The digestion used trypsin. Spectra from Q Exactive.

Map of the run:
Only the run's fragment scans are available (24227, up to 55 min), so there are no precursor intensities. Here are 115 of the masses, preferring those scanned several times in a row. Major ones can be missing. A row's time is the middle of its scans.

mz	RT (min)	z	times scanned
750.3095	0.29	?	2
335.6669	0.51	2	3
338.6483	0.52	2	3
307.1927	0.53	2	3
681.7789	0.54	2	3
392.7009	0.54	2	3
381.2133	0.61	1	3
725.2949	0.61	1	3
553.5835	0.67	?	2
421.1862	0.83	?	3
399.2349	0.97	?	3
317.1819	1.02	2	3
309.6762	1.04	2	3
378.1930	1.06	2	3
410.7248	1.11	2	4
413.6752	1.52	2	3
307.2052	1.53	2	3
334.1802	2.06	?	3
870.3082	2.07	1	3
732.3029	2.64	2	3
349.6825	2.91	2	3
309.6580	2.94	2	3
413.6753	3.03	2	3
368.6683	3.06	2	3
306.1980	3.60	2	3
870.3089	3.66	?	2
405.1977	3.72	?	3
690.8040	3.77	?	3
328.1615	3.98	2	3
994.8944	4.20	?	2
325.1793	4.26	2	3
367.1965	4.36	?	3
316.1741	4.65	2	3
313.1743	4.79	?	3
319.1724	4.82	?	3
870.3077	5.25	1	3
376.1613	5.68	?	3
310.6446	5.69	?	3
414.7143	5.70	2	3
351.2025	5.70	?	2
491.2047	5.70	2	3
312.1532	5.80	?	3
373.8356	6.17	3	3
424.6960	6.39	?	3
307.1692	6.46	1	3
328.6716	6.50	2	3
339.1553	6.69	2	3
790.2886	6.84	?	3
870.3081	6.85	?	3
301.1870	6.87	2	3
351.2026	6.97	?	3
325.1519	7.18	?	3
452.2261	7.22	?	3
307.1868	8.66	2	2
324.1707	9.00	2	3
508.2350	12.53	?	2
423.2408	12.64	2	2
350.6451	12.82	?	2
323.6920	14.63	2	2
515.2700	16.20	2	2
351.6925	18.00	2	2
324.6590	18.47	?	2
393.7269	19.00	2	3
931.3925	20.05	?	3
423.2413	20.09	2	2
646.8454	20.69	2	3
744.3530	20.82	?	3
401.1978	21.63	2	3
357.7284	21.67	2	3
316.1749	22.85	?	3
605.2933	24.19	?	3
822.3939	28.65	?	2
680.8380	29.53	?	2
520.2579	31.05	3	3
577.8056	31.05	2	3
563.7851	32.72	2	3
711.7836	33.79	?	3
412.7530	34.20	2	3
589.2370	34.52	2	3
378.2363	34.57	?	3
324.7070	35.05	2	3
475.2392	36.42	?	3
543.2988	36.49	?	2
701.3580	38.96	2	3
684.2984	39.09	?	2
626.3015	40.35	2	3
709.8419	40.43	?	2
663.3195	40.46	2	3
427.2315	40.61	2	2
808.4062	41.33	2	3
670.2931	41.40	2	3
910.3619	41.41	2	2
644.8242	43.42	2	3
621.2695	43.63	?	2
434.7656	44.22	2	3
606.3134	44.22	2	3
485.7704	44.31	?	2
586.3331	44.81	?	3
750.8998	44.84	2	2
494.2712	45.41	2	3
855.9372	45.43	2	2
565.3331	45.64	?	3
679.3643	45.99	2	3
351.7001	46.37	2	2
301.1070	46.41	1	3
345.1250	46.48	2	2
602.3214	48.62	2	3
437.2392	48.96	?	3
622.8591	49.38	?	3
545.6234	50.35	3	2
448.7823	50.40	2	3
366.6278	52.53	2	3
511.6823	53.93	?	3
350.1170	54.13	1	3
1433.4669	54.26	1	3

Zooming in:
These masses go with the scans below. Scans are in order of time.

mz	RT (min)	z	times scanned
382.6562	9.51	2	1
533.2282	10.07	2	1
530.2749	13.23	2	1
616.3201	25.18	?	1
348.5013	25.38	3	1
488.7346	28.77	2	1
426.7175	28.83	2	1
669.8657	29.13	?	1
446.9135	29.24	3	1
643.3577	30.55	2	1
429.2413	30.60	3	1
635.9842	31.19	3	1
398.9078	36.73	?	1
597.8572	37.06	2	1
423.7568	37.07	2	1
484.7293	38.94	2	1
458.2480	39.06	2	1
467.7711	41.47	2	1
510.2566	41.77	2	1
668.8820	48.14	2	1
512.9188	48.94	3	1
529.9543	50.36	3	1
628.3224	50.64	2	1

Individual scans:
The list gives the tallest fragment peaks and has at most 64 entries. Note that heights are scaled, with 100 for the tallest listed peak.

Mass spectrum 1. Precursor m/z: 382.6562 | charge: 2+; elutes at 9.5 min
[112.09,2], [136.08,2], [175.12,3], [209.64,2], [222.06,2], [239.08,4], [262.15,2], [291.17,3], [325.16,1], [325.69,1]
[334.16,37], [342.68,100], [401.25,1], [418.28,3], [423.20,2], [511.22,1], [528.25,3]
Labelled peaks: no assignments
Peptide candidates: unassigned

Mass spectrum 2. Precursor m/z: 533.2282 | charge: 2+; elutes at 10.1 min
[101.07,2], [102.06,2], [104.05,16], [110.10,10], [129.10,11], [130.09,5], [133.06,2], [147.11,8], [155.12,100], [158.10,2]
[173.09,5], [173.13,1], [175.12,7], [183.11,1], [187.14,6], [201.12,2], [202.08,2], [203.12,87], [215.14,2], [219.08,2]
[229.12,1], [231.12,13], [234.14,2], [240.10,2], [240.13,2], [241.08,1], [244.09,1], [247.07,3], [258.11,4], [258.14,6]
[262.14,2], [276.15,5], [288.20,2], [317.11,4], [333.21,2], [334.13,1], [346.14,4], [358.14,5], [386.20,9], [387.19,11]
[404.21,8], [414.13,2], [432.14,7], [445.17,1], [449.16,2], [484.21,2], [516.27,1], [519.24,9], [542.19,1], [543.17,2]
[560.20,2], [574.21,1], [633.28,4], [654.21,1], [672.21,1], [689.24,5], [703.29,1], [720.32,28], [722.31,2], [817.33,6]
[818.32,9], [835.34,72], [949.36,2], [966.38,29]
Labelled peaks: 101.07 [immonium Q] | 102.06 [immonium E] | 104.05 [immonium M] | 129.10 [y1-H2O] | 130.09 [y1-NH3] | 147.11 [y1] | 202.08 [internal-SN] | 203.12 [a2] | 219.08 [internal-MD-CO] | 231.12 [b2] | 240.10 [internal-QE-H2O] | 244.09 [internal-DQ] | 247.07 [internal-MD] | 258.11 [internal-QE] | 258.14 [y2-H2O] | 276.15 [y2] | 317.11 [internal-DSN] | 346.14 [b3] | 358.14 [internal-NDQ] | 386.20 [y3-H2O] | 387.19 [y3-NH3] | 404.21 [y3] | 432.14 [internal-DSND] | 519.24 [y4] | 633.28 [y5] | 703.29 [y6-NH3] | 720.32 [y6] | 817.33 [y7-H2O] | 818.32 [y7-NH3] | 835.34 [y7] | 949.36 [y8-NH3] | 966.38 [y8]
Peptide candidates:
1. VMDSNDQEK 99%

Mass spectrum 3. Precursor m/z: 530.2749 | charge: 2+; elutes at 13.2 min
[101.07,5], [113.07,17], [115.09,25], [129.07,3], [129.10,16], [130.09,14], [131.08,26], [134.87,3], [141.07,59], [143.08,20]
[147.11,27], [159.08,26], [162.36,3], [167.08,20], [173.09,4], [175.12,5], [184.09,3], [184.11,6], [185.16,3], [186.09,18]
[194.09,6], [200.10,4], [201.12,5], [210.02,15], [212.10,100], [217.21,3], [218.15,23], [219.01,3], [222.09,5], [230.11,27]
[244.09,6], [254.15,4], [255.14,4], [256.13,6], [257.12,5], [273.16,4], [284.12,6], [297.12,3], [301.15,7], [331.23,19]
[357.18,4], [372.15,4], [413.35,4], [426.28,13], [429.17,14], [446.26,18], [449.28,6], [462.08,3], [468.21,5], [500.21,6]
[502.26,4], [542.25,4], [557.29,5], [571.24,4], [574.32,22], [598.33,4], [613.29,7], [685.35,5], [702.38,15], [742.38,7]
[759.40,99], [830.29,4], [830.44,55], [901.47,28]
Labelled peaks: 101.07 [immonium Q] | 115.09 [internal-AA-CO] | 129.07 [internal-AG] | 129.10 [y1-H2O] | 130.09 [y1-NH3] | 131.08 [a2] | 141.07 [b2-H2O] | 143.08 [internal-AA] | 147.11 [y1] | 159.08 [b2] | 173.09 [internal-TA] | 186.09 [internal-GQ] | 200.10 [internal-AAG] | 201.12 [y2-NH3] | 212.10 [b3-H2O] | 218.15 [y2] | 230.11 [b3] | 244.09 [internal-QD] | 257.12 [internal-QQ] | 273.16 [a4] | 301.15 [b4] | 331.23 [y3] | 357.18 [internal-QDI] | 372.15 [internal-QQD] | 429.17 [internal-GQQD] | 446.26 [y4] | 468.21 [b6-H2O] | 557.29 [y5-NH3] | 574.32 [y5] | 685.35 [y6-NH3] | 702.38 [y6] | 742.38 [y7-NH3] | 759.40 [y7] | 830.44 [y8] | 901.47 [y9]
Peptide candidates:
1. GTAAGQQDIAK 99%

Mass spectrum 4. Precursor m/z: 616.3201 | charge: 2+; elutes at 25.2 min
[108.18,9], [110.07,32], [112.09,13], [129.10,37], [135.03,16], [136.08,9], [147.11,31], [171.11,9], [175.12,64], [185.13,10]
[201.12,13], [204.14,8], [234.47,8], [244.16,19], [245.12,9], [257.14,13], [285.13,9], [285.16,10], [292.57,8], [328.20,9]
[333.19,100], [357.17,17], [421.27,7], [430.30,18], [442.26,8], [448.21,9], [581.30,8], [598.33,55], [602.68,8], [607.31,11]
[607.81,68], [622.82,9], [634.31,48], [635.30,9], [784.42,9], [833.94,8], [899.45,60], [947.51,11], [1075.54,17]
Labelled peaks: 112.09 [immonium R-NH3] | 175.12 [y1] | 245.12 [y2-NH3] | 333.19 [y3] | 448.21 [y4] | 581.30 [b6-NH3] | 598.33 [b6] | 607.31 [prec-H2O++] | 607.81 [prec-NH3++] | 634.31 [y6] | 784.42 [b8] | 899.45 [b9] | 1075.54 [y11]
Peptide candidates:
1. RGGVIDSVDASR 70%
2. other 30%

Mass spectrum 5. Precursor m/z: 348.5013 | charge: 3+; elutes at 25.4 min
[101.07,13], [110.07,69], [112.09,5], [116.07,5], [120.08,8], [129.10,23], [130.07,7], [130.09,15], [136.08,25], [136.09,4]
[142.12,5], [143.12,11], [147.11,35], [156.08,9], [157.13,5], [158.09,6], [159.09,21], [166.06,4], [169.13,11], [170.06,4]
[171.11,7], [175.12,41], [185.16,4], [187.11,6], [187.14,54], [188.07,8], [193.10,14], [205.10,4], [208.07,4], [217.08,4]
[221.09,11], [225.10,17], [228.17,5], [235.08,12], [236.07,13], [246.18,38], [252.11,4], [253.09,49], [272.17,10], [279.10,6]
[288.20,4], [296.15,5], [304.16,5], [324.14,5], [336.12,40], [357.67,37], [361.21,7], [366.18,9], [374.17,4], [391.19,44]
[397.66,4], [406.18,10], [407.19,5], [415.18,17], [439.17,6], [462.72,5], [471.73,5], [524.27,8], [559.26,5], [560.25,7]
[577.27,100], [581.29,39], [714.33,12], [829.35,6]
Labelled peaks: 110.07 [immonium H] | 112.09 [immonium R-NH3] | 158.09 [y1-NH3] | 159.09 [immonium W] | 175.12 [y1] | 187.14 [a2] | 217.08 [internal-SE] | 225.10 [internal-DH-CO] | 253.09 [internal-DH] | 296.15 [internal-HW-CO] | 304.16 [y2] | 324.14 [internal-HW] | 357.67 [y5++] | 366.18 [internal-LDH] | 374.17 [y3-NH3] | 391.19 [y3] | 406.18 [y6-H2O++] | 415.18 [y6++] | 439.17 [internal-DHW] | 462.72 [y7-H2O++] | 471.73 [y7++] | 559.26 [y4-H2O] | 560.25 [y4-NH3] | 577.27 [y4] | 714.33 [y5] | 829.35 [y6]
Peptide candidates:
1. TLDHWSER 99%

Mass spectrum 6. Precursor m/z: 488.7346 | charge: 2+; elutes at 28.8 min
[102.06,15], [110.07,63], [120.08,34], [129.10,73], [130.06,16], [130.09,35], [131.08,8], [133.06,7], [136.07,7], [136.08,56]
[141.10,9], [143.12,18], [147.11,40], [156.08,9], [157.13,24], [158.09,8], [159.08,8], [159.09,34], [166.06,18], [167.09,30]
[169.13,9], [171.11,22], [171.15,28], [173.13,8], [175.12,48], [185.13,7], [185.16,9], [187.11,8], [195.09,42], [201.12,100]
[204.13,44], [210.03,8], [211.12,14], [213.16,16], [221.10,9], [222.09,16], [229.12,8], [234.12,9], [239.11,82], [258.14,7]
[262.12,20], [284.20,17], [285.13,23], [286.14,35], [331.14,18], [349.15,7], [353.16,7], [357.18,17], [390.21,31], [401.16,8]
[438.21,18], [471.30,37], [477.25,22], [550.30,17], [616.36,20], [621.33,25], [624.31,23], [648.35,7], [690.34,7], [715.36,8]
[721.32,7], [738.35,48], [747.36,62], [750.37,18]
Labelled peaks: 110.07 [immonium H] | 120.08 [immonium F] | 129.10 [y1-H2O] | 130.09 [y1-NH3] | 147.11 [y1] | 159.09 [immonium W] | 187.11 [y2-NH3] | 204.13 [y2] | 211.12 [a2] | 221.10 [b2-H2O] | 239.11 [b2] | 331.14 [internal-SWG] | 349.15 [internal-NFS] | 353.16 [b3] | 390.21 [y3] | 438.21 [y7++] | 477.25 [y4] | 624.31 [y5] | 721.32 [y6-NH3] | 738.35 [y6]
Peptide candidates:
1. THNFSWGK 99%

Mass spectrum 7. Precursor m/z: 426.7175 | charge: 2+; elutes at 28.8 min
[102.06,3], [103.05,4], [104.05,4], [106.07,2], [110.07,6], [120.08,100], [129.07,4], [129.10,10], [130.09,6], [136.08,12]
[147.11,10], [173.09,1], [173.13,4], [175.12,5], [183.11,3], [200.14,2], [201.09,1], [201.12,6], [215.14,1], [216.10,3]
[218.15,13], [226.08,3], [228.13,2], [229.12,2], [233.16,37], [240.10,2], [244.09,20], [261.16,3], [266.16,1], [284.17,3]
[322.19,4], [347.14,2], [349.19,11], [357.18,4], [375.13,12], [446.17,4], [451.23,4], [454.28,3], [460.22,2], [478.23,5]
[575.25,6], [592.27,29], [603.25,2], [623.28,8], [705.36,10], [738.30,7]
Labelled peaks: 102.06 [immonium E] | 104.05 [immonium M] | 120.08 [immonium F] | 129.10 [y1-H2O] | 130.09 [y1-NH3] | 147.11 [y1] | 200.14 [y2-H2O] | 201.12 [y2-NH3] | 216.10 [internal-NE-CO] | 218.15 [y2] | 226.08 [internal-NE-H2O] | 228.13 [internal-IN] | 233.16 [a2] | 244.09 [internal-NE] | 261.16 [b2] | 349.19 [y3] | 357.18 [internal-INE] | 375.13 [internal-NEM] | 446.17 [internal-NEMA] | 460.22 [y4-H2O] | 478.23 [y4] | 575.25 [y5-NH3] | 592.27 [y5] | 705.36 [y6]
Peptide candidates:
1. FINEMAK 99%

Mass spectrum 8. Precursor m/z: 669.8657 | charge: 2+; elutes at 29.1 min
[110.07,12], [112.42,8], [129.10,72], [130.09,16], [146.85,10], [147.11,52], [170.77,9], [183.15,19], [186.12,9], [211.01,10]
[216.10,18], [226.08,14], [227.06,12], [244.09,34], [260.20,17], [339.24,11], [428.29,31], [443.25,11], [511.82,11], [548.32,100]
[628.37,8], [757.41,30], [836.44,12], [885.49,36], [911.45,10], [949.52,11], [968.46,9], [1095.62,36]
Labelled peaks: 129.10 [y1-H2O] | 130.09 [y1-NH3] | 147.11 [y1] | 216.10 [a2] | 226.08 [b2-H2O] | 227.06 [b2-NH3] | 244.09 [b2] | 260.20 [y2] | 339.24 [internal-PLK] | 428.29 [y4] | 443.25 [y8++] | 548.32 [y10++] | 628.37 [y6] | 757.41 [y7] | 885.49 [y8] | 911.45 [b8] | 1095.62 [y10]
Peptide candidates:
1. NEPLKEEAPALK 99%

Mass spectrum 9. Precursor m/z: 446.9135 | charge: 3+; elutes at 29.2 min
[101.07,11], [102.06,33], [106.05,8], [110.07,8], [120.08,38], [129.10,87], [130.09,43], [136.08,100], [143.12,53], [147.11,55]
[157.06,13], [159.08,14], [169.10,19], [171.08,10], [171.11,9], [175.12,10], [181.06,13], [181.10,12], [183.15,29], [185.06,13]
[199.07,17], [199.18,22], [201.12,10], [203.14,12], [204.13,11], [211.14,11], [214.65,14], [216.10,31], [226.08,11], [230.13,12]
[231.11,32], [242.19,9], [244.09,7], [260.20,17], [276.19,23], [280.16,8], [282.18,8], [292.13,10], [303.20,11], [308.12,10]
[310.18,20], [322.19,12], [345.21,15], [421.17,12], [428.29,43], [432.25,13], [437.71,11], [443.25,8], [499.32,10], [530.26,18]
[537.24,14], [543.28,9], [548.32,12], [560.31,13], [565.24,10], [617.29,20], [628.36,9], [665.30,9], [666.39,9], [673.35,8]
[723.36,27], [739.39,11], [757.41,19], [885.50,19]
The same neutral mass as scan 8, at another charge and at about the same time. Shared peaks include scan 8's y1, y2, y4, y6, y7, y8, y8++ and y10++.
Labelled peaks: 102.06 [immonium E] | 129.10 [y1-H2O] | 130.09 [y1-NH3] | 147.11 [y1] | 214.65 [y4++] | 216.10 [a2] | 226.08 [b2-H2O] | 242.19 [y2-H2O] | 244.09 [b2] | 260.20 [y2] | 282.18 [internal-PAL] | 428.29 [y4] | 443.25 [y8++] | 499.32 [y5] | 548.32 [y10++] | 628.36 [y6] | 739.39 [y7-H2O] | 757.41 [y7] | 885.50 [y8]
Peptide candidates:
1. NEPLKEEAPALK 99%

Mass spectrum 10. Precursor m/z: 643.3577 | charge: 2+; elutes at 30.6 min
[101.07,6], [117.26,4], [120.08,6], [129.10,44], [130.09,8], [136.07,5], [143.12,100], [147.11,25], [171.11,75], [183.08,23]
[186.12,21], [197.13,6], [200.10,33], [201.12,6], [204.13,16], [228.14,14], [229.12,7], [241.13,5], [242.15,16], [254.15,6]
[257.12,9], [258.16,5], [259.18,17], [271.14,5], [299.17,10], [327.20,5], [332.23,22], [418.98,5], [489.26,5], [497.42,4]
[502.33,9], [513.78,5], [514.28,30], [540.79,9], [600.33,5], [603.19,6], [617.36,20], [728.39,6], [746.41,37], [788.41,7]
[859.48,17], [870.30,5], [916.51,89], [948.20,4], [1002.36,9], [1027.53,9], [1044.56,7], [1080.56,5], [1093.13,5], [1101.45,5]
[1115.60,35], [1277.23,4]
Labelled peaks: 101.07 [immonium Q] | 129.10 [y1-H2O] | 130.09 [y1-NH3] | 143.12 [a2] | 147.11 [y1] | 171.11 [b2] | 186.12 [internal-GK] | 200.10 [internal-AQ] | 228.14 [internal-AVG] | 242.15 [b3] | 257.12 [internal-AQG] | 299.17 [internal-VAQ] | 332.23 [y3] | 502.33 [y5] | 513.78 [y10-H2O++] | 514.28 [y10-NH3++] | 600.33 [y6-NH3] | 617.36 [y6] | 728.39 [y7-H2O] | 746.41 [y7] | 859.48 [y8] | 916.51 [y9] | 1044.56 [y10] | 1115.60 [y11]
Peptide candidates:
1. AVAQGIEDAVGKK 95%

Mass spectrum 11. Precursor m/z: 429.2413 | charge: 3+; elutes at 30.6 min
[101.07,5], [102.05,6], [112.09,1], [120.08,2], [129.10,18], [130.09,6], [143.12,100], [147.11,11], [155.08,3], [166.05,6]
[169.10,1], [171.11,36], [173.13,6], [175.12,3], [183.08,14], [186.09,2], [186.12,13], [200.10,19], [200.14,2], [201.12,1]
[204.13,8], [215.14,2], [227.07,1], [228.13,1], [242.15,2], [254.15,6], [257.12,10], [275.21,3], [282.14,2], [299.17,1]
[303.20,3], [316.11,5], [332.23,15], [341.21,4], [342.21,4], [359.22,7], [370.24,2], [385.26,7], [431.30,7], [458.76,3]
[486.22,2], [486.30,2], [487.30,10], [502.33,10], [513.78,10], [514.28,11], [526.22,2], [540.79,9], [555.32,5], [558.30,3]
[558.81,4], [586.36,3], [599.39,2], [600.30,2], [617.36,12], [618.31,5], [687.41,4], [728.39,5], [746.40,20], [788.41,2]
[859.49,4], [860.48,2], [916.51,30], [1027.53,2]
The same neutral mass as scan 10, at another charge and at about the same time. Shared peaks include that scan's b3, y1, y3, y5, y6, y7, y8 and y9.
Labelled peaks: 101.07 [immonium Q] | 102.05 [immonium E] | 129.10 [y1-H2O] | 130.09 [y1-NH3] | 143.12 [a2] | 147.11 [y1] | 171.11 [b2] | 186.09 [internal-QG] | 186.12 [internal-GK] | 200.10 [internal-AQ] | 228.13 [internal-AVG] | 242.15 [b3] | 257.12 [internal-AQG] | 275.21 [y2] | 299.17 [internal-VAQ] | 316.11 [internal-EDA] | 332.23 [y3] | 431.30 [y4] | 458.76 [y9++] | 502.33 [y5] | 513.78 [y10-H2O++] | 514.28 [y10-NH3++] | 558.30 [y11++] | 558.81 [y11++ isotope] | 617.36 [y6] | 728.39 [y7-H2O] | 746.40 [y7] | 859.49 [y8] | 916.51 [y9]
Peptide candidates:
1. AVAQGIEDAVGKK 99%

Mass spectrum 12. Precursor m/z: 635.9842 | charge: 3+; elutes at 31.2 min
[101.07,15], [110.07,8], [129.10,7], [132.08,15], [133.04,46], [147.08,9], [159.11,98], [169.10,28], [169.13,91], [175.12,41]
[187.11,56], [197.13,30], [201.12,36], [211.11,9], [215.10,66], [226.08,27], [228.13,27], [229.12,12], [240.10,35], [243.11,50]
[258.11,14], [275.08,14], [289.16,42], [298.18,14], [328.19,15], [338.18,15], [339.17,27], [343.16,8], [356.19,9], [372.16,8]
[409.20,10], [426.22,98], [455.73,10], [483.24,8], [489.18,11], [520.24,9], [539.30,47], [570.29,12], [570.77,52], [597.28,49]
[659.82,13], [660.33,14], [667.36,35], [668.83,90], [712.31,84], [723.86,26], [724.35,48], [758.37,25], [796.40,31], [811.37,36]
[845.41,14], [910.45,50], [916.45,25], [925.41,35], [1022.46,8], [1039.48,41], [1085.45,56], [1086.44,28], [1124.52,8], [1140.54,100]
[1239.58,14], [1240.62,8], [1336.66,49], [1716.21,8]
Labelled peaks: 101.07 [immonium Q] | 110.07 [immonium H] | 169.13 [internal-PV-CO] | 175.12 [y1] | 187.11 [a2] | 197.13 [internal-PV] | 201.12 [internal-VT] | 215.10 [b2] | 228.13 [internal-LN] | 229.12 [internal-DL] | 240.10 [internal-EQ-H2O] | 243.11 [internal-NQ] | 258.11 [internal-EQ] | 289.16 [y2] | 298.18 [internal-PVT] | 328.19 [b3] | 343.16 [internal-DLN] | 356.19 [internal-LNQ] | 409.20 [y3-NH3] | 426.22 [y3] | 455.73 [y7++] | 520.24 [y8++] | 539.30 [y4] | 570.29 [b5] | 570.77 [y9++] | 659.82 [y11-H2O++] | 660.33 [y11-NH3++] | 667.36 [y5] | 668.83 [y11++] | 723.86 [y12-H2O++] | 724.35 [y12-NH3++] | 796.40 [y6] | 910.45 [y7] | 1022.46 [y8-NH3] | 1039.48 [y8] | 1140.54 [y9] | 1239.58 [b11] | 1336.66 [y11]
Peptide candidates:
1. VDLNQPVTENEQIHNR 99%

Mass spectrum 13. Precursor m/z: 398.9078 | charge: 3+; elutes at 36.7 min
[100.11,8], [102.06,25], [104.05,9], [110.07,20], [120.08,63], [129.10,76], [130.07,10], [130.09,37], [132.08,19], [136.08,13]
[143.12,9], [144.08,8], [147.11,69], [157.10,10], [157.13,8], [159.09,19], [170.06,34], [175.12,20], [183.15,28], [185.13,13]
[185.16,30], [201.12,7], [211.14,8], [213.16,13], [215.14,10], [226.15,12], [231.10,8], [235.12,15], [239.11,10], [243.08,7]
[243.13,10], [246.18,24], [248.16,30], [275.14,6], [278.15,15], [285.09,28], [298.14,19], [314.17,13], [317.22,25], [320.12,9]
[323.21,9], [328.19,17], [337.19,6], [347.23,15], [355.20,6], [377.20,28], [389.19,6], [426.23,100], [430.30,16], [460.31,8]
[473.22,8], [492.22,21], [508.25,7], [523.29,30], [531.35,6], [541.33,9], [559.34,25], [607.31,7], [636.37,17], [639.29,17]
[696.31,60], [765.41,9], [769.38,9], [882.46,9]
Labelled peaks: 102.06 [immonium E] | 129.10 [y1-H2O] | 130.09 [y1-NH3] | 147.11 [y1] | 226.15 [b2] | 246.18 [y2] | 298.14 [internal-PEA] | 314.17 [internal-EIA] | 317.22 [y3] | 337.19 [b3-H2O] | 355.20 [b3] | 426.23 [b4] | 430.30 [y4] | 523.29 [b5] | 541.33 [y5-H2O] | 559.34 [y5] | 636.37 [b6] | 765.41 [b7]
Peptide candidates:
1. KPEAPIEIAVK 99%

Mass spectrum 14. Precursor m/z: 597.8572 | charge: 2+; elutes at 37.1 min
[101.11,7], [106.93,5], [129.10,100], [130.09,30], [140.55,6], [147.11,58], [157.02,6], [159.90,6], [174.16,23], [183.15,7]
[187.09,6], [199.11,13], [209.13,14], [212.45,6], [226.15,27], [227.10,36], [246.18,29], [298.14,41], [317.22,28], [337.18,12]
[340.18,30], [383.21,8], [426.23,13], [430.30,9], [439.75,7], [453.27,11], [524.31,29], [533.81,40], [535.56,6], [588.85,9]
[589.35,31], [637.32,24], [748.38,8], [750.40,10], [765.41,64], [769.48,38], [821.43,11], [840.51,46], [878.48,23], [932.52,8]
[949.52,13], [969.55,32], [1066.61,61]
Same neutral mass as scan 13, in a different charge state and at about the same time. The peaks in common include scan 13's b2, b4, b7, y1, y2, y3 and y4.
Labelled peaks: 101.11 [a1] | 129.10 [y1-H2O] | 130.09 [y1-NH3] | 147.11 [y1] | 199.11 [internal-PE-CO] | 209.13 [b2-NH3] | 226.15 [b2] | 227.10 [internal-PE] | 246.18 [y2] | 298.14 [internal-PEA] | 317.22 [y3] | 337.18 [b3-H2O] | 340.18 [internal-PIE] | 383.21 [b7++] | 426.23 [b4] | 430.30 [y4] | 439.75 [b8++] | 453.27 [internal-PIEI] | 524.31 [internal-PIEIA] | 533.81 [y10++] | 588.85 [prec-H2O++] | 589.35 [prec-NH3++] | 637.32 [internal-PEAPIE] | 748.38 [b7-NH3] | 765.41 [b7] | 769.48 [y7] | 840.51 [y8] | 878.48 [b8] | 932.52 [b9-NH3] | 949.52 [b9] | 969.55 [y9] | 1066.61 [y10]
Peptide candidates:
1. KPEAPIEIAVK 99%

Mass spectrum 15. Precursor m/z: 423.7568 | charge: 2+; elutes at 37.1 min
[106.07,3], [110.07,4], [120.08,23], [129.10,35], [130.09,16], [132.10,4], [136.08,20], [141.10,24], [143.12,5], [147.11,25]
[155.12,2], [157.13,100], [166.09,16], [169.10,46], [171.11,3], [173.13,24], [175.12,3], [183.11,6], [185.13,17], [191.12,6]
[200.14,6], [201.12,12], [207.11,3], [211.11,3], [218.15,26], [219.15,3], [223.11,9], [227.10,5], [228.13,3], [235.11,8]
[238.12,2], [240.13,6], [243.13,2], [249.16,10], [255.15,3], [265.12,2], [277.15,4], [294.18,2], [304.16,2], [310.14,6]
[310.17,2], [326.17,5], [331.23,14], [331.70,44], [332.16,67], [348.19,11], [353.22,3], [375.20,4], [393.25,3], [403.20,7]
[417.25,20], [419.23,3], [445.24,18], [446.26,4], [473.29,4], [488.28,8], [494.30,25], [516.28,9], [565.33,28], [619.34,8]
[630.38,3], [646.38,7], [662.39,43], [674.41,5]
Labelled peaks: 129.10 [y1-H2O] | 130.09 [y1-NH3] | 136.08 [immonium Y] | 141.10 [internal-PA-CO] | 147.11 [y1] | 157.13 [a2] | 169.10 [internal-PA] | 185.13 [b2] | 200.14 [y2-H2O] | 201.12 [y2-NH3] | 207.11 [internal-AY-CO] | 218.15 [y2] | 235.11 [internal-AY] | 249.16 [internal-YI-CO] | 277.15 [internal-YI] | 331.23 [y3] | 331.70 [y6++] | 332.16 [internal-PAY] | 348.19 [internal-AYI] | 353.22 [b4] | 419.23 [internal-AYIA] | 445.24 [internal-LPAY] | 488.28 [a5] | 494.30 [y4] | 516.28 [b5] | 565.33 [y5] | 662.39 [y6]
Peptide candidates:
1. ALPAYIAK 99%

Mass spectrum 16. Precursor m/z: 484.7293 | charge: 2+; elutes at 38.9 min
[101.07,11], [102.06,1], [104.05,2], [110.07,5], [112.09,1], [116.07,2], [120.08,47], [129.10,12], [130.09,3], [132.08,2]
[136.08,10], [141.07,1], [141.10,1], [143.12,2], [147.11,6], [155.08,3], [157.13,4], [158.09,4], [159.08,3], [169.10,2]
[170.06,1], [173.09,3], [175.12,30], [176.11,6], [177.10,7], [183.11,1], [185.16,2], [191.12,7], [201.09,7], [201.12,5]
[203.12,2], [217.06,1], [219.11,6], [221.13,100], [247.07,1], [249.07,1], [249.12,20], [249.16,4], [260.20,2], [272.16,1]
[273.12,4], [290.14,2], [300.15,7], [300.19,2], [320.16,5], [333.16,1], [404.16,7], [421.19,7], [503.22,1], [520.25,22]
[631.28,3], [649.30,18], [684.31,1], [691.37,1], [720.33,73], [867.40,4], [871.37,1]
Labelled peaks: 102.06 [immonium E] | 104.05 [immonium M] | 112.09 [immonium R-NH3] | 120.08 [immonium F] | 158.09 [y1-NH3] | 173.09 [internal-AE-CO] | 175.12 [y1] | 191.12 [internal-FA-CO] | 201.09 [internal-AE] | 219.11 [internal-FA] | 221.13 [a2] | 247.07 [internal-MD] | 249.12 [b2] | 273.12 [y2-NH3] | 290.14 [y2] | 300.15 [internal-AEV] | 320.16 [b3] | 404.16 [y3-NH3] | 421.19 [y3] | 503.22 [y4-NH3] | 520.25 [y4] | 631.28 [y5-H2O] | 649.30 [y5] | 720.33 [y6] | 867.40 [y7]
Peptide candidates:
1. TFAEVMDR 99%

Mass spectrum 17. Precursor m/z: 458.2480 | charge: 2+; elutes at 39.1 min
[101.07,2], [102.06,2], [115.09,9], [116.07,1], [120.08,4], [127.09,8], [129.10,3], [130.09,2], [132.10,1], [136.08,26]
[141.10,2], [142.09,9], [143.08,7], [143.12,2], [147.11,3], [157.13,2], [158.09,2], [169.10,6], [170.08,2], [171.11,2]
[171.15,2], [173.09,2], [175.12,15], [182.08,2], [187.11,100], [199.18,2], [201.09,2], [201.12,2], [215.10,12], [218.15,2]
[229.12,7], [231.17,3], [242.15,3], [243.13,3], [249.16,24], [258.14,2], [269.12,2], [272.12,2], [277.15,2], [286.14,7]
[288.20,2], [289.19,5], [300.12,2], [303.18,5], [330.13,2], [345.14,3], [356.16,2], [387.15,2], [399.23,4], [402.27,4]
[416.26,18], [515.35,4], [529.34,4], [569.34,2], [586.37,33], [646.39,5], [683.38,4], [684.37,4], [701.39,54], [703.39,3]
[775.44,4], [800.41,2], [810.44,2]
Labelled peaks: 101.07 [immonium Q] | 143.12 [internal-GI-CO] | 158.09 [y1-NH3] | 171.11 [internal-GI] | 175.12 [y1] | 187.11 [a2] | 215.10 [b2] | 242.15 [internal-LQ] | 272.12 [internal-VDG] | 303.18 [y2] | 330.13 [b3] | 387.15 [b4] | 399.23 [y3-NH3] | 416.26 [y3] | 529.34 [y4] | 569.34 [y5-NH3] | 586.37 [y5] | 683.38 [y6-H2O] | 684.37 [y6-NH3] | 701.39 [y6]
Peptide candidates:
1. DVDGILQR 99%

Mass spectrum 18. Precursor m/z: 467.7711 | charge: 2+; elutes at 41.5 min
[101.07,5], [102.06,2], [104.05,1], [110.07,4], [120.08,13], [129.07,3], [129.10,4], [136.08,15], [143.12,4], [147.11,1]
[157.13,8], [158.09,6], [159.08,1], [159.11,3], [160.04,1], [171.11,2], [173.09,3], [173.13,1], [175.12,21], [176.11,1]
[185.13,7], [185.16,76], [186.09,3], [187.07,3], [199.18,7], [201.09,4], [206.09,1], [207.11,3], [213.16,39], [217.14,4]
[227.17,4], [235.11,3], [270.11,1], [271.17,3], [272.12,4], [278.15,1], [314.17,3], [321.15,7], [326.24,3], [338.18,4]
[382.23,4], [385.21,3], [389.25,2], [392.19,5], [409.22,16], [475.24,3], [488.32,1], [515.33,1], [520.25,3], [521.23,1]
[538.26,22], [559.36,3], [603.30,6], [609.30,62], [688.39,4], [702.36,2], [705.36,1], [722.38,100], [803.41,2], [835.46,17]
Labelled peaks: 102.06 [immonium E] | 136.08 [immonium Y] | 157.13 [internal-LA-CO] | 158.09 [y1-NH3] | 173.09 [internal-AE-CO] | 175.12 [y1] | 185.13 [internal-LA] | 185.16 [a2] | 199.18 [internal-LL-CO] | 201.09 [internal-AE] | 207.11 [internal-AY-CO] | 213.16 [b2] | 227.17 [internal-LL] | 235.11 [internal-AY] | 272.12 [internal-AEA] | 314.17 [internal-LAE] | 321.15 [y2-NH3] | 326.24 [b3] | 338.18 [y2] | 385.21 [internal-LAEA] | 392.19 [y3-NH3] | 409.22 [y3] | 520.25 [y4-H2O] | 521.23 [y4-NH3] | 538.26 [y4] | 609.30 [y5] | 705.36 [y6-NH3] | 722.38 [y6] | 835.46 [y7]
Peptide candidates:
1. VLLAEAYR 99%

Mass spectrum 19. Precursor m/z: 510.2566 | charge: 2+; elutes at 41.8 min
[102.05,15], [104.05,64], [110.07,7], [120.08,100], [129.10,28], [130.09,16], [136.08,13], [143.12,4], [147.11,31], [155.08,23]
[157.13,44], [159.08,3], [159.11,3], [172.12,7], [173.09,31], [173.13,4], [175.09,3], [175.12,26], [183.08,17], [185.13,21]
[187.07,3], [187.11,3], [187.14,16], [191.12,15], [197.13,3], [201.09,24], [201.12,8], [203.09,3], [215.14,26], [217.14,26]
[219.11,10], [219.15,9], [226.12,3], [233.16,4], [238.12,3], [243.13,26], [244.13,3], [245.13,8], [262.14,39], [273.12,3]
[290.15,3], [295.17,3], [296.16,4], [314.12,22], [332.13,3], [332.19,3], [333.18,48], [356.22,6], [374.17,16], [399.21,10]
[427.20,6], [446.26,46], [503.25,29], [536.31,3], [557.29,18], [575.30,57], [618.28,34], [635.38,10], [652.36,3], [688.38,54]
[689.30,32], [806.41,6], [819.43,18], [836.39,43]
Labelled peaks: 102.05 [a1] | 104.05 [immonium M] | 129.10 [y1-H2O] | 130.09 [y1-NH3] | 147.11 [y1] | 157.13 [internal-IA-CO] | 159.08 [internal-AD-CO] | 173.09 [a2] | 175.09 [internal-AM-CO] | 183.08 [b2-H2O] | 185.13 [internal-IA] | 187.07 [internal-AD] | 201.09 [b2] | 203.09 [internal-AM] | 215.14 [internal-LE-CO] | 217.14 [internal-ML-CO] | 243.13 [internal-LE] | 244.13 [y2-H2O] | 245.13 [internal-ML] | 262.14 [y2] | 314.12 [b3-H2O] | 332.13 [b3] | 333.18 [y3] | 356.22 [internal-LEI] | 374.17 [internal-MLE] | 427.20 [b4-H2O] | 446.26 [y4] | 557.29 [y5-H2O] | 575.30 [y5] | 688.38 [y6] | 819.43 [y7]
Peptide candidates:
1. EAMLEIADK 99%

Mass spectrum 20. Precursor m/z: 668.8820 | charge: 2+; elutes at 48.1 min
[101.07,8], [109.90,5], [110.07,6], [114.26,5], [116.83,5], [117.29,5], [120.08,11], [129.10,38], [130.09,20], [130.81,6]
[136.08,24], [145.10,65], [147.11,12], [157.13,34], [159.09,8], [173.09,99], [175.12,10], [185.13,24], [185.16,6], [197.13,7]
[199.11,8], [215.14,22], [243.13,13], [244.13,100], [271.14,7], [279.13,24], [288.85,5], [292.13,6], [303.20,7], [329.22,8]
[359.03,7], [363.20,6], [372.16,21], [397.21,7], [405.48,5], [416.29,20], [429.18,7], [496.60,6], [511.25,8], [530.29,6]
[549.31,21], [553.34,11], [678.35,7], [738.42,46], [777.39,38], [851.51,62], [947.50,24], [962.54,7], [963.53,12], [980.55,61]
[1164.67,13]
Labelled peaks: 110.07 [immonium H] | 129.10 [y1-H2O] | 130.09 [y1-NH3] | 145.10 [a2] | 147.11 [y1] | 157.13 [internal-AL-CO] | 173.09 [b2] | 185.13 [internal-AL] | 215.14 [internal-LE-CO] | 243.13 [internal-LE] | 244.13 [b3] | 303.20 [y3] | 416.29 [y4] | 553.34 [y5] | 738.42 [y7] | 851.51 [y8] | 962.54 [y9-H2O] | 963.53 [y9-NH3] | 980.55 [y9] | 1164.67 [y11]
Peptide candidates:
1. TAALELANHLGVK 99%

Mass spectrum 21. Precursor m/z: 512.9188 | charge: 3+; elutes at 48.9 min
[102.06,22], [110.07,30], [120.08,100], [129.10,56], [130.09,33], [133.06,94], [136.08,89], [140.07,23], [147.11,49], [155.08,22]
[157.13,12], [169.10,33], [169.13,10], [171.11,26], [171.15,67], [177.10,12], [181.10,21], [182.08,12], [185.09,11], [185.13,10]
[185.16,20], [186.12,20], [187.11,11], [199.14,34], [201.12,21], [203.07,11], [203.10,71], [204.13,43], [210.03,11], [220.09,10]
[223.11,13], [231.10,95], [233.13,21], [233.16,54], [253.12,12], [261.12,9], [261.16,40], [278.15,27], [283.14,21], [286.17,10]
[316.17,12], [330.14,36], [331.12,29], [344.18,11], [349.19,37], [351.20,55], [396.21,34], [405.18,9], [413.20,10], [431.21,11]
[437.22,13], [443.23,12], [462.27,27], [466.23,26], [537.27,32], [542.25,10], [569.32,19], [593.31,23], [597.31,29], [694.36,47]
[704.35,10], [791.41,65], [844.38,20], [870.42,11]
Labelled peaks: 102.06 [immonium E] | 129.10 [y1-H2O] | 130.09 [y1-NH3] | 147.11 [y1] | 203.10 [a2] | 231.10 [b2] | 261.12 [y2-NH3] | 278.15 [y2] | 316.17 [internal-MIA] | 330.14 [internal-PTM] | 331.12 [internal-SEN] | 344.18 [b3] | 349.19 [y3] | 396.21 [y7++] | 413.20 [b4-H2O] | 431.21 [b4] | 443.23 [internal-PTMI] | 462.27 [y4] | 542.25 [b5-H2O] | 593.31 [y5] | 694.36 [y6] | 791.41 [y7]
Peptide candidates:
1. TELSENAPTMIAMK with an M+1 precursor 98%

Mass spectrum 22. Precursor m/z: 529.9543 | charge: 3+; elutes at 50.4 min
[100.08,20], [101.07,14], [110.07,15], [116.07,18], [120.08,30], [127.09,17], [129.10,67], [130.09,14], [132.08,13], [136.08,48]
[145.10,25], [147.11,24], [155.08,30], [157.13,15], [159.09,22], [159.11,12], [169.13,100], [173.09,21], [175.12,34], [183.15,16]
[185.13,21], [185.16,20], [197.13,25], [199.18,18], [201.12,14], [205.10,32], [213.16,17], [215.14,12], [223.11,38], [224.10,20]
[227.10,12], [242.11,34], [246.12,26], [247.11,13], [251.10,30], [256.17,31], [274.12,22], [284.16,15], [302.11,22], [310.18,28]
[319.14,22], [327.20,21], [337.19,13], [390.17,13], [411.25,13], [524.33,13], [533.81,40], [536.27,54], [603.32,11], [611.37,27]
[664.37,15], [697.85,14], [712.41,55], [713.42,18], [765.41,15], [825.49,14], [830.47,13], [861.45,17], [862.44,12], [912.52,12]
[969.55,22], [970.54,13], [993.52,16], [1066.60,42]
Labelled peaks: 110.07 [immonium H] | 136.08 [immonium Y] | 145.10 [a2] | 155.08 [b2-H2O] | 173.09 [b2] | 175.12 [y1] | 242.11 [b3-H2O] | 411.25 [y3] | 524.33 [y4] | 533.81 [y10++] | 611.37 [y5] | 712.41 [y6] | 825.49 [y7] | 912.52 [y8] | 969.55 [y9] | 1066.60 [y10]
Peptide candidates:
1. ATSYVPGSITSIVHR 99%

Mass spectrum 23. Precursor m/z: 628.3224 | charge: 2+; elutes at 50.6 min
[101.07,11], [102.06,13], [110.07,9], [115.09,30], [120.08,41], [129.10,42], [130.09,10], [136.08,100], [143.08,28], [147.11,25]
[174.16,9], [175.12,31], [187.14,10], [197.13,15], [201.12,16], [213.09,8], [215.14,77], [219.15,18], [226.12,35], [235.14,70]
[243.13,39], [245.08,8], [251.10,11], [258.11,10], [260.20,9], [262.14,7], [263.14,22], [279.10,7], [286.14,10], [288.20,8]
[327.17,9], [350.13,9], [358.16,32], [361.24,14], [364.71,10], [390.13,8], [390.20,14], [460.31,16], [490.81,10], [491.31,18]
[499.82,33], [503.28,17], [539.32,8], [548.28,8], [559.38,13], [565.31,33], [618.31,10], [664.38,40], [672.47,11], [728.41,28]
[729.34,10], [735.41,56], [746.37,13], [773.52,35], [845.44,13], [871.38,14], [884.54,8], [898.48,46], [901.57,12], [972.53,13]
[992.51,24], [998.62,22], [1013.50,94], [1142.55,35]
Labelled peaks: 102.06 [immonium E] | 136.08 [immonium Y] | 175.12 [y1] | 215.14 [a2] | 243.13 [b2] | 245.08 [internal-ED] | 251.10 [internal-DY-CO] | 279.10 [internal-DY] | 288.20 [y2] | 350.13 [internal-DYA] | 358.16 [b3] | 548.28 [y4-NH3] | 565.31 [y4] | 664.38 [y5] | 735.41 [y6] | 898.48 [y7] | 1013.50 [y8] | 1142.55 [y9]
Peptide candidates:
1. IEDYAVNYLR 90%

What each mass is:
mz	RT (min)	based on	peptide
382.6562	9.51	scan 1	unassigned
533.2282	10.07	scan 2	VMDSNDQEK
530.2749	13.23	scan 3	GTAAGQQDIAK
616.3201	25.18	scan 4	RGGVIDSVDASR (uncertain)
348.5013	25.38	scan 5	TLDHWSER
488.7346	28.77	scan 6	THNFSWGK
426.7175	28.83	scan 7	FINEMAK
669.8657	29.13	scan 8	NEPLKEEAPALK
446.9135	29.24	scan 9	NEPLKEEAPALK
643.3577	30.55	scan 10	AVAQGIEDAVGKK
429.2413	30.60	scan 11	AVAQGIEDAVGKK
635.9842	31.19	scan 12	VDLNQPVTENEQIHNR
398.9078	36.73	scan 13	KPEAPIEIAVK
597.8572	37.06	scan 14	KPEAPIEIAVK
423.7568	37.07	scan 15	ALPAYIAK
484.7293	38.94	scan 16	TFAEVMDR
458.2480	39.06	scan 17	DVDGILQR
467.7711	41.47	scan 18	VLLAEAYR
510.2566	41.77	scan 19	EAMLEIADK
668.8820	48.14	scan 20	TAALELANHLGVK
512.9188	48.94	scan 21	TELSENAPTMIAMK with an M+1 precursor
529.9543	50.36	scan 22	ATSYVPGSITSIVHR
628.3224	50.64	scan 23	IEDYAVNYLR